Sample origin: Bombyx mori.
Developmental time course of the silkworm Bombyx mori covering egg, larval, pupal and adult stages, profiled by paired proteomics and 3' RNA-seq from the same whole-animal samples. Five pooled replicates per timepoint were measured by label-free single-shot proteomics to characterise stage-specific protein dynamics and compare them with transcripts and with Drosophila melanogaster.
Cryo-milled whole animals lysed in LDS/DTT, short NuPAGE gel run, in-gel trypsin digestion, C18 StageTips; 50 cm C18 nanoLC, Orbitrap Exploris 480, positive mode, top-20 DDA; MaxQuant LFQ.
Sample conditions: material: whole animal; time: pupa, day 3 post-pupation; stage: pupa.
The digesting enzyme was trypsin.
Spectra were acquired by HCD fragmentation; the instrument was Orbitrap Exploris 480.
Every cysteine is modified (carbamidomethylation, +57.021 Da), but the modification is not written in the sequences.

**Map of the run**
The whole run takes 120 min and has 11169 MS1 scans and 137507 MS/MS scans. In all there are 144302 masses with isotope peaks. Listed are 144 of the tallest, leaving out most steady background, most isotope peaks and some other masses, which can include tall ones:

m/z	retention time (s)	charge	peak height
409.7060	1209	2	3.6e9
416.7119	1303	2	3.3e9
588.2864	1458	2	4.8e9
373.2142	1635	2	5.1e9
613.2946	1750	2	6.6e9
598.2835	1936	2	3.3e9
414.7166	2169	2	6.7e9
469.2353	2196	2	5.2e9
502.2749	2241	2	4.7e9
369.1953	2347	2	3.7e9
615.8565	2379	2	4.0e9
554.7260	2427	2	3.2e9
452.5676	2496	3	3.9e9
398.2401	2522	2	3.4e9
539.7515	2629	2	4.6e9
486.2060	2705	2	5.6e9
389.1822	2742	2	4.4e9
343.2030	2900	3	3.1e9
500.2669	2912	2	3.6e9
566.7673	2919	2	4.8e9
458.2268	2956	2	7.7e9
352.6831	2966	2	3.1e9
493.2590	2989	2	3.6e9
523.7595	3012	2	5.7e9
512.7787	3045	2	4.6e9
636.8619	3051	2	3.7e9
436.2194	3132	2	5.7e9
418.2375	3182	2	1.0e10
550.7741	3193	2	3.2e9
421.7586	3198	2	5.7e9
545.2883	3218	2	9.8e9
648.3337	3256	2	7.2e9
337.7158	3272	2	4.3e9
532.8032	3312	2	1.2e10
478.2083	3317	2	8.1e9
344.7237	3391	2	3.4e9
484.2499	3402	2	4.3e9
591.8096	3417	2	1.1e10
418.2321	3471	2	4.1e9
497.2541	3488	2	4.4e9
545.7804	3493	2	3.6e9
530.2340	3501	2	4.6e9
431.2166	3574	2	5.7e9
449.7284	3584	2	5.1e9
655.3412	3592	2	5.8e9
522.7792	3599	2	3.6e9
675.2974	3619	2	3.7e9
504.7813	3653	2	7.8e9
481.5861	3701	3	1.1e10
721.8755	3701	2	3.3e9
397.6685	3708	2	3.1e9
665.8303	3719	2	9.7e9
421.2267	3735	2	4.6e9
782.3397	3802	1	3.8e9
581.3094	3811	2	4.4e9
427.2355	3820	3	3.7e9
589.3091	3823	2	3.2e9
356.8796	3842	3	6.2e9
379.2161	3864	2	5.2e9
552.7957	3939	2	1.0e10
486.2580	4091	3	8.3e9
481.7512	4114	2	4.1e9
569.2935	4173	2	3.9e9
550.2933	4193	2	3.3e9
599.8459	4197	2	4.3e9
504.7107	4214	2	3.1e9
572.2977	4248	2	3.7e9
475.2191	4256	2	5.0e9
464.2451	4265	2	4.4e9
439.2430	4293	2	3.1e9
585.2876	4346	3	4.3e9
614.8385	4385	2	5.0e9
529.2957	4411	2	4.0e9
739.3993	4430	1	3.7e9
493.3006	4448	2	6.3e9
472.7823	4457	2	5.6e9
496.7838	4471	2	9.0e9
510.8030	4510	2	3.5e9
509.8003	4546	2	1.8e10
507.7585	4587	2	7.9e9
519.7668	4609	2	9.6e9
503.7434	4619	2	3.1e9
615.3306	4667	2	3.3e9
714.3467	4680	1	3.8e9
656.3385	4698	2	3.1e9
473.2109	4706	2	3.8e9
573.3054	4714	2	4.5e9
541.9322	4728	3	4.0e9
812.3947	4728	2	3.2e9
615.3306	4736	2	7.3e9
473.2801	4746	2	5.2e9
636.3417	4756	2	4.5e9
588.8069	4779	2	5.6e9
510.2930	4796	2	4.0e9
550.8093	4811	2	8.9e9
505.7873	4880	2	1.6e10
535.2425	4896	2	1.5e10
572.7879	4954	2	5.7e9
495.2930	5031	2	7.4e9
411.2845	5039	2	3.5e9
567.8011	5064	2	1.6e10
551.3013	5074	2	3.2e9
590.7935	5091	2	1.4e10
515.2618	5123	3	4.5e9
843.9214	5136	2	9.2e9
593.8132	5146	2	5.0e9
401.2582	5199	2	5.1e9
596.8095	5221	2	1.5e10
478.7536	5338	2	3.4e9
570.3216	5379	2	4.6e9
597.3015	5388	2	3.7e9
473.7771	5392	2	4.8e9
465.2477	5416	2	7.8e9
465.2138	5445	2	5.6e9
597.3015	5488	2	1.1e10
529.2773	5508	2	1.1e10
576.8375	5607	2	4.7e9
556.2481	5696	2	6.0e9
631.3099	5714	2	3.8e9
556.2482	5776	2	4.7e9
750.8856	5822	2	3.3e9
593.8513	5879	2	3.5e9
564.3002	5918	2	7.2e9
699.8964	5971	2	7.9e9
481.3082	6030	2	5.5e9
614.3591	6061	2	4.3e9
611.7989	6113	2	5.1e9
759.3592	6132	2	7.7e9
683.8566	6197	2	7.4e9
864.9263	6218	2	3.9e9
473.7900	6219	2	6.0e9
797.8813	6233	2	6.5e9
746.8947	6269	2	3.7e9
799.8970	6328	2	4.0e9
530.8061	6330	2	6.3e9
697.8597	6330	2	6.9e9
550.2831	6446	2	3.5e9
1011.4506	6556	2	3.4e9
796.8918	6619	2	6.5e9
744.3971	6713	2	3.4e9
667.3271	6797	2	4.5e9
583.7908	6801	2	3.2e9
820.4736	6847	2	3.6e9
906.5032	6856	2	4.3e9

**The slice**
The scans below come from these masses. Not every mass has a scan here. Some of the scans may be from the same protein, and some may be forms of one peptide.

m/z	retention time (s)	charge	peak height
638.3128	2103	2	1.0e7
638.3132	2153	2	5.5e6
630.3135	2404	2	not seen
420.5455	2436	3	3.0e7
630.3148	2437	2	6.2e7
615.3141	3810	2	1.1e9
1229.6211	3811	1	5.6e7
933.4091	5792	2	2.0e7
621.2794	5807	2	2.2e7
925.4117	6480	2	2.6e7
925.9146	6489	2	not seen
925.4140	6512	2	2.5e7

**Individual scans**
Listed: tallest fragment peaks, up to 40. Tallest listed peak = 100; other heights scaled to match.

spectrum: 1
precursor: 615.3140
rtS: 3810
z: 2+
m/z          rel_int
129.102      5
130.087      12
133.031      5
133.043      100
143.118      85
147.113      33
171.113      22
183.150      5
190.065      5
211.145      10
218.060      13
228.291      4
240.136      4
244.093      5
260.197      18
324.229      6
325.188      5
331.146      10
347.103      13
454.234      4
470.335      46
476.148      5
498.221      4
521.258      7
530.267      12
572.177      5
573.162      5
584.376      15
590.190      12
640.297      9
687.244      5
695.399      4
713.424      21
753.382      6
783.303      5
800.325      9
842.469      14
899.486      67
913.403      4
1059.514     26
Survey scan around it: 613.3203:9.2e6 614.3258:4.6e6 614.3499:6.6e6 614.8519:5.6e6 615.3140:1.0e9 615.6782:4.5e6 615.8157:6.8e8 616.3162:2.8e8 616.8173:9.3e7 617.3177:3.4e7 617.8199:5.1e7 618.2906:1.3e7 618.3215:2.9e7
Candidate peptides:
1) GLCGEENPLIK 0.99
Source protein: chitinase (693039, Q9GQC4)
Identified fragments:
  133.043 imm(C(cam))
  143.118 a2
  899.486 y8
  470.335 y4
  147.113 y1
  1059.514 y9
  171.113 b2
  713.424 y6
  260.197 y2
  584.376 y5
  842.469 y7
  347.103 internal-CGE
  218.060 internal-CG
  130.087 y1-17
  530.267 y9(2+)
  211.145 internal-PL
  331.146 b3
  521.258 y9-18(2+)
  324.229 internal-PLI
  129.102 y1-18
  190.065 internal-CG-28
  476.148 internal-CGEE
  325.188 internal-NPL
  244.093 internal-EN
  183.150 internal-PL-28
  695.399 y6-18
  454.234 internal-ENPL

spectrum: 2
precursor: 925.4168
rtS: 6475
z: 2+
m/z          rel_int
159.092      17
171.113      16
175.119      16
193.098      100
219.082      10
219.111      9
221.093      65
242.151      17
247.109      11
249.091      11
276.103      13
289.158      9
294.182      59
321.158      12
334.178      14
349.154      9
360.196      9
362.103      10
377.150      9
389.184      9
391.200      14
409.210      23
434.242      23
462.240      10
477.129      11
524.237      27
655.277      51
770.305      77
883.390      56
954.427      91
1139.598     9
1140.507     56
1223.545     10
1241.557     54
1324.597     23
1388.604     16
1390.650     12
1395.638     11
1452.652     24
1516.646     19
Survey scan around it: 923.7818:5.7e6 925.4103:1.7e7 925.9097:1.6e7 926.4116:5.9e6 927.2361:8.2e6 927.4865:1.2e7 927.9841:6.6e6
Candidate peptides:
1) GYLGAM(ox)TWAIDMDDFK 0.90
Source protein: chitinase (693039, Q9GQC4)
Identified fragments:
  193.098 a2
  954.427 y8
  770.305 y6
  221.093 b2
  294.182 y2
  883.390 y7
  1140.507 y9
  1241.557 y10
  655.277 y5
  524.237 y4
  1452.652 y13-64
  409.210 y3
  434.242 a5
  1324.597 y11-64
  1516.646 y13
  242.151 internal-LGA
  159.092 imm(W)
  171.113 internal-LG
  1388.604 y11
  391.200 b4
  334.178 b3
  276.103 internal-GAM(ox)
  249.091 internal-M(ox)T
  1395.638 y12-64
  477.129 internal-DMDD
  219.082 internal-AM(ox)
  462.240 b5
  362.103 internal-DMD
  1223.545 y10-18
  377.150 internal-GAM(ox)T
  389.184 internal-LGAM(ox)

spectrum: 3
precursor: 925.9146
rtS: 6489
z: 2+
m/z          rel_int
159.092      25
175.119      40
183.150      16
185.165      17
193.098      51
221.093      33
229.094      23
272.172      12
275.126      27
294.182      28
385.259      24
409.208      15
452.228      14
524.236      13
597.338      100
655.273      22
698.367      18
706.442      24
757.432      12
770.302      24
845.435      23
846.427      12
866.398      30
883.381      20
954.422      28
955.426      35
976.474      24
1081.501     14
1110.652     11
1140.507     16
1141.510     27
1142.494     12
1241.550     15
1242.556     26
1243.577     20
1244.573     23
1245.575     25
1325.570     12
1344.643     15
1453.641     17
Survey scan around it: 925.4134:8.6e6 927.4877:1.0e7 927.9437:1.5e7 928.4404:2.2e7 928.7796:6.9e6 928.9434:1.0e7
Candidate peptides:
1) GYLGAM(ox)TWAIDMDDFK isolated at M+1 0.99
Source protein: chitinase (693039, Q9GQC4)
Identified fragments:
  193.098 a2
  955.426 y8 M+1
  221.093 b2
  954.422 y8
  294.182 y2
  1141.510 y9 M+1
  1242.556 y10 M+1
  159.092 imm(W)
  770.302 y6
  655.273 y5
  883.381 y7
  1140.507 y9
  409.208 y3
  1241.550 y10
  524.236 y4

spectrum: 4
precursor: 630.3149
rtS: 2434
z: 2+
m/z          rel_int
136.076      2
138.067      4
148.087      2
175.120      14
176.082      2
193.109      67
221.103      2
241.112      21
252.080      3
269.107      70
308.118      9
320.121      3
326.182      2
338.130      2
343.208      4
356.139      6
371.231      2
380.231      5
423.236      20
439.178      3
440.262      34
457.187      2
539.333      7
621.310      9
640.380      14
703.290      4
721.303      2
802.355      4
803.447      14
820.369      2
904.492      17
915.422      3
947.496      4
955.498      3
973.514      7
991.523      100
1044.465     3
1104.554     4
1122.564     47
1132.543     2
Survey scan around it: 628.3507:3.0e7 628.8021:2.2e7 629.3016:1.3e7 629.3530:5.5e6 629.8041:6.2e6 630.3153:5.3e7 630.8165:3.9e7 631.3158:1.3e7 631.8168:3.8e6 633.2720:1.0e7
Candidate peptides:
1) HMSTYTVPPAR 0.99
Source protein: chitinase (693039, Q9GQC4)
Identified fragments:
  991.523 y9
  269.107 b2
  1122.564 y10
  440.262 y4
  241.112 a2
  423.236 y4-17
  904.492 y8
  175.120 y1
  640.380 y6
  803.447 y7
  621.310 precursor-18(2+)
  973.514 y9-18
  539.333 y5
  356.139 b3
  802.355 b7-18
  703.290 b6-18
  343.208 y3
  1104.554 y10-18
  439.178 b4-18
  820.369 b7
  457.187 b4
  326.182 y3-17
  136.076 imm(Y)
  338.130 b3-18
  721.303 b6

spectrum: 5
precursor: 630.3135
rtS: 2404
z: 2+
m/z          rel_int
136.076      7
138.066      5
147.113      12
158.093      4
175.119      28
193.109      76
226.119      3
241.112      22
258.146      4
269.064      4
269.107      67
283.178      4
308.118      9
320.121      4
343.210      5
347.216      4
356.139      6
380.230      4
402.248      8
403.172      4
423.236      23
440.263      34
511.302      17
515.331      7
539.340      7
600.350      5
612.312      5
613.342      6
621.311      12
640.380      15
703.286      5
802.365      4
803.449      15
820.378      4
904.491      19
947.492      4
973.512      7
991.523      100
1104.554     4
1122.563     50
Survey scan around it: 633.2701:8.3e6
The same precursor as scan 4. Recurring here: scan 4's y1, y3, y4, y6, y7, y8, y9 and y10.
Candidate peptides:
1) HMSTYTVPPAR 0.99
Source protein: chitinase (693039, Q9GQC4)
Identified fragments:
  991.523 y9
  269.107 b2
  1122.563 y10
  440.263 y4
  175.119 y1
  423.236 y4-17
  241.112 a2
  904.491 y8
  803.449 y7
  640.380 y6
  621.311 precursor-18(2+)
  136.076 imm(Y)
  973.512 y9-18
  356.139 b3
  703.286 b6-18
  343.210 y3
  158.093 y1-17
  802.365 b7-18
  1104.554 y10-18

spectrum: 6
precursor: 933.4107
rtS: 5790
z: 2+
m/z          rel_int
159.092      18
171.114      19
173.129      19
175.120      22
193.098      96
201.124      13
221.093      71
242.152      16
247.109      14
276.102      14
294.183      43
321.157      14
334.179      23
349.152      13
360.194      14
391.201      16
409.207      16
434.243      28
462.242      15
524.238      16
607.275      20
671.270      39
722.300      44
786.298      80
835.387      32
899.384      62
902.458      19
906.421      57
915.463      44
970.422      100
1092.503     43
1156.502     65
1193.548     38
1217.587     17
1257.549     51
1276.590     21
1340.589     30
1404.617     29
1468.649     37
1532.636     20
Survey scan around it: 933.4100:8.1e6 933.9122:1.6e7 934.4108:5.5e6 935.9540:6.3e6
Relative to scan 2, this peptide measures about 15.99 Da heavier. The peaks in common include scan 2's b2, b3, b4, b5, y2, y3 and y4. Shifted by that mass: scan 2's y5 to 671.270, y6 to 786.298, y7 to 899.384, y8 to 970.422, y9 to 1156.502.
Candidate peptides:
1) GYLGAM(ox)TWAIDM(ox)DDFK 0.99
Source protein: chitinase (693039, Q9GQC4)
Identified fragments:
  970.422 y8
  193.098 a2
  786.298 y6
  221.093 b2
  1156.502 y9
  899.384 y7
  906.421 y8-64
  1257.549 y10
  722.300 y6-64
  294.183 y2
  1092.503 y9-64
  671.270 y5
  1193.548 y10-64
  1468.649 y13-64
  835.387 y7-64
  1340.589 y11-64
  434.243 a5
  334.179 b3
  607.275 y5-64
  1532.636 y13
  171.114 internal-LG
  159.092 imm(W)
  409.207 y3
  524.238 y4
  242.152 internal-LGA
  391.201 b4
  462.242 b5
  276.102 internal-GAM(ox)

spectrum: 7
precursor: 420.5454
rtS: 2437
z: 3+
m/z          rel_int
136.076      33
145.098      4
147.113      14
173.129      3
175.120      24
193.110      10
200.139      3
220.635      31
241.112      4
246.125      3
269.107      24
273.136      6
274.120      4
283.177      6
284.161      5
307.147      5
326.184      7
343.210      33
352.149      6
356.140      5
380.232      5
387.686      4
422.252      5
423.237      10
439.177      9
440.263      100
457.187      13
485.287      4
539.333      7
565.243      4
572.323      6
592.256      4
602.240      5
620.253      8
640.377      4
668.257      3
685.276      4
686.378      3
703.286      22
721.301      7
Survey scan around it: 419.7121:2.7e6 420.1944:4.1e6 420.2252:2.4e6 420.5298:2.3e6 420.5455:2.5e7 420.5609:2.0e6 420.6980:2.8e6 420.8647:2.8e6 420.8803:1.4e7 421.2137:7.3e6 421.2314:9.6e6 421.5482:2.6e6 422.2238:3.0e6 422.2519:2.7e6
Same neutral mass as scan 4, at another charge and at about the same time. Recurring here: that scan's b3, b4, b6, y1, y3, y4, y5 and y6.
Candidate peptides:
1) HMSTYTVPPAR 0.99
Source protein: chitinase (693039, Q9GQC4)
Identified fragments:
  440.263 y4
  343.210 y3
  136.076 imm(Y)
  220.635 y4(2+)
  269.107 b2
  175.120 y1
  703.286 b6-18
  457.187 b4
  423.237 y4-17
  439.177 b4-18
  620.253 b5
  326.184 y3-17
  539.333 y5
  721.301 b6
  352.149 b6-18(2+)
  602.240 b5-18
  422.252 y4-18
  356.140 b3
  640.377 y6
  241.112 a2
  592.256 a5

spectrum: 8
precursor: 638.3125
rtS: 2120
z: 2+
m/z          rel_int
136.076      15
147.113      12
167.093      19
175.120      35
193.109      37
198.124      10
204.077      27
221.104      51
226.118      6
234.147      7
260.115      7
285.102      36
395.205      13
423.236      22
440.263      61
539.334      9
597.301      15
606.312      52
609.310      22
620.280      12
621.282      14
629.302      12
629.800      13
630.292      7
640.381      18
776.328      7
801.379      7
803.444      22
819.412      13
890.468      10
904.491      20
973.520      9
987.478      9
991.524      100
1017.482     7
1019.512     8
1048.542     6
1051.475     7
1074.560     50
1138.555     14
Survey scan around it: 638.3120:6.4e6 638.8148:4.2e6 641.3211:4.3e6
Compared with scan 4, this peptide measures about 16.00 Da heavier. Recurring here: that scan's y1, y4, y5, y6, y7, y8 and y9. Shifted by that mass: that scan's b2 to 285.102, y10 to 1138.555.
Candidate peptides:
1) HM(ox)STYTVPPAR 0.99
Source protein: chitinase (693039, Q9GQC4)
Identified fragments:
  991.524 y9
  440.263 y4
  606.312 precursor-64(2+)
  221.104 b2-64
  1074.560 y10-64
  285.102 b2
  175.120 y1
  423.236 y4-17
  803.444 y7
  904.491 y8
  640.381 y6
  136.076 imm(Y)
  1138.555 y10
  629.800 precursor-17(2+)
  629.302 precursor-18(2+)
  539.334 y5
  973.520 y9-18

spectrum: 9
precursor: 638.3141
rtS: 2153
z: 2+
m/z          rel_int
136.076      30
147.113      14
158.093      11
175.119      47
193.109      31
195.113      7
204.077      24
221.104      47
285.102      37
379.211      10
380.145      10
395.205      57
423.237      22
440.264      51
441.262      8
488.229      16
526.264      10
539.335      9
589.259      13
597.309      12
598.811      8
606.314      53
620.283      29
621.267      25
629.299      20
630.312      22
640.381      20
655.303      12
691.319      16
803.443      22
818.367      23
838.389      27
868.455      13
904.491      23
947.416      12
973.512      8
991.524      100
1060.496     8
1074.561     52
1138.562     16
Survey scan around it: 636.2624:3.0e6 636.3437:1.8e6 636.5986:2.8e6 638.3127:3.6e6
The same precursor as scan 8. Shared peaks include scan 8's y1, y4, y5, y6, y7, y8, y9 and y10.
Candidate peptides:
1) HM(ox)STYTVPPAR 0.99
Source protein: chitinase (693039, Q9GQC4)
Identified fragments:
  991.524 y9
  606.314 precursor-64(2+)
  1074.561 y10-64
  440.264 y4
  175.119 y1
  221.104 b2-64
  285.102 b2
  136.076 imm(Y)
  904.491 y8
  803.443 y7
  423.237 y4-17
  640.381 y6
  1138.562 y10
  158.093 y1-17
  539.335 y5
  973.512 y9-18
  195.113 internal-PP

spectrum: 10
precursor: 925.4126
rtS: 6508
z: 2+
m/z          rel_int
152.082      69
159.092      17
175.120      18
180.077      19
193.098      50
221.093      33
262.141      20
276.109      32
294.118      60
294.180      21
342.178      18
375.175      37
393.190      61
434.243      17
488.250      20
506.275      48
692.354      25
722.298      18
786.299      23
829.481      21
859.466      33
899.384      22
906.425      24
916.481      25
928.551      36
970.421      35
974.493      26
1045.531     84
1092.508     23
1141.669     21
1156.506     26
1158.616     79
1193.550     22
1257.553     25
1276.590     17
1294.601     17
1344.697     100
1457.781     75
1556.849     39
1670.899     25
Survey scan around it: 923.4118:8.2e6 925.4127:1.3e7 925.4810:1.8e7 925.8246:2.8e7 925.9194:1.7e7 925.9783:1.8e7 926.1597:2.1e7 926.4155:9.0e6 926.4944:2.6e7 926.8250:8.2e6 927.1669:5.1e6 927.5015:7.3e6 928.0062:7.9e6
Relative to scan 6, the neutral mass is about 16.00 Da lighter. The peaks in common include that scan's b2, y2, y6, y7, y8, y9 and y10.
Candidate peptides:
1) GYLGAMTWAIDM(ox)DDFK 0.90
Source protein: chitinase (693039, Q9GQC4)
Identified fragments:
  193.098 a2
  970.421 y8
  221.093 b2
  1156.506 y9
  1257.553 y10
  906.425 y8-64
  786.299 y6
  1092.508 y9-64
  899.384 y7
  1193.550 y10-64
  294.180 y2
  722.298 y6-64
  159.092 imm(W)

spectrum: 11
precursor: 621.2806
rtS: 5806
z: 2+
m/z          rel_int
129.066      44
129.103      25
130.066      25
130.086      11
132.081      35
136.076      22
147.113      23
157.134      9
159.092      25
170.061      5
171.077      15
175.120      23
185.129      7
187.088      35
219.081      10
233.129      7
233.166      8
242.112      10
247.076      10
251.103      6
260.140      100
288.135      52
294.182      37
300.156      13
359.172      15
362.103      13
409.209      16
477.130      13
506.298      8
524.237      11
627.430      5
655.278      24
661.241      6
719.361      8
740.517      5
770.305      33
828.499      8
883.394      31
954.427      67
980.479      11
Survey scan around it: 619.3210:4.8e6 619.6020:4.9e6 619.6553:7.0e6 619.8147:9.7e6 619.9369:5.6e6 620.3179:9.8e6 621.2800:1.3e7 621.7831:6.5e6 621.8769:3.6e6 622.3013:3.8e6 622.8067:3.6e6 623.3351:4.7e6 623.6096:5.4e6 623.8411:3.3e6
Relative to scan 2, the neutral mass is about 608.27 Da lighter. Recurring here: scan 2's y2, y3, y4, y5, y6, y7 and y8.
Candidate peptides:
1) TWAIDMDDFK 0.99
Source protein: chitinase (693039, Q9GQC4)
Identified fragments:
  260.140 a2
  954.427 y8
  288.135 b2
  294.182 y2
  770.305 y6
  883.394 y7
  159.092 imm(W)
  129.103 y1-18
  655.278 y5
  147.113 y1
  409.209 y3
  359.172 b3
  300.156 internal-AID
  477.130 internal-DMDD
  362.103 internal-DMD
  524.237 y4
  130.086 y1-17
  219.081 internal-DM-28
  247.076 internal-DM
  157.134 internal-AI-28
  185.129 internal-AI

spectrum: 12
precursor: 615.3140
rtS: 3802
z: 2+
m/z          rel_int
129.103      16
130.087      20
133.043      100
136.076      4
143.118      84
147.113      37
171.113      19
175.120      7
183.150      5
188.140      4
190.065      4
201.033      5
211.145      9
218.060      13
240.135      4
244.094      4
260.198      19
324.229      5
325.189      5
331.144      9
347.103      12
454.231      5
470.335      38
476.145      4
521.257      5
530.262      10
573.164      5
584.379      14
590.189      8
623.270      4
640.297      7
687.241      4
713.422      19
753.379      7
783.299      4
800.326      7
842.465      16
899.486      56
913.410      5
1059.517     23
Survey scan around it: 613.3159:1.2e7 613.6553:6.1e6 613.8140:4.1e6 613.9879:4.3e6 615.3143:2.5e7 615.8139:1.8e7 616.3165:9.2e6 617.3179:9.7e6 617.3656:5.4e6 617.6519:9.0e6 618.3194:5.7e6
The same precursor as scan 1 and at about the same time. The peaks in common include that scan's y2, y4, y5, y6, y7, y8, y9 and y9(2+).
Candidate peptides:
1) GLCGEENPLIK 0.99
Source protein: chitinase (693039, Q9GQC4)
Identified fragments:
  133.043 imm(C(cam))
  143.118 a2
  899.486 y8
  470.335 y4
  147.113 y1
  1059.517 y9
  130.087 y1-17
  171.113 b2
  713.422 y6
  260.198 y2
  129.103 y1-18
  842.465 y7
  584.379 y5
  218.060 internal-CG
  347.103 internal-CGE
  530.262 y9(2+)
  331.144 b3
  211.145 internal-PL
  324.229 internal-PLI
  521.257 y9-18(2+)
  183.150 internal-PL-28
  325.189 internal-NPL
  454.231 internal-ENPL
  190.065 internal-CG-28
  244.094 internal-EN
  476.145 internal-CGEE

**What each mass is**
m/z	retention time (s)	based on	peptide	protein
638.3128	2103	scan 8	HM(ox)STYTVPPAR	chitinase (Q9GQC4)
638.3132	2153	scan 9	HM(ox)STYTVPPAR	chitinase (Q9GQC4)
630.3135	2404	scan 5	HMSTYTVPPAR	chitinase (Q9GQC4)
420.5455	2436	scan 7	HMSTYTVPPAR	chitinase (Q9GQC4)
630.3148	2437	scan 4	HMSTYTVPPAR	chitinase (Q9GQC4)
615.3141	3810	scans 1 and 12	GLCGEENPLIK	chitinase (Q9GQC4)
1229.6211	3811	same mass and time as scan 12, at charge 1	GLCGEENPLIK	chitinase (Q9GQC4)
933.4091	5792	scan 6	GYLGAM(ox)TWAIDM(ox)DDFK	chitinase (Q9GQC4)
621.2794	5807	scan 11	TWAIDMDDFK	chitinase (Q9GQC4)
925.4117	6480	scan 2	GYLGAM(ox)TWAIDMDDFK	chitinase (Q9GQC4)
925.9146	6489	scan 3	GYLGAM(ox)TWAIDMDDFK isolated at M+1	chitinase (Q9GQC4)
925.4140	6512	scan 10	GYLGAMTWAIDM(ox)DDFK	chitinase (Q9GQC4)

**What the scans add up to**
- Scans 1, 2, 3, 4, 5, 6, 7, 8, 9, 10, 11 and 12: 4 peptides of chitinase (693039, Q9GQC4). These scans cover residues 365-391 and 396-406 of its 544 residues.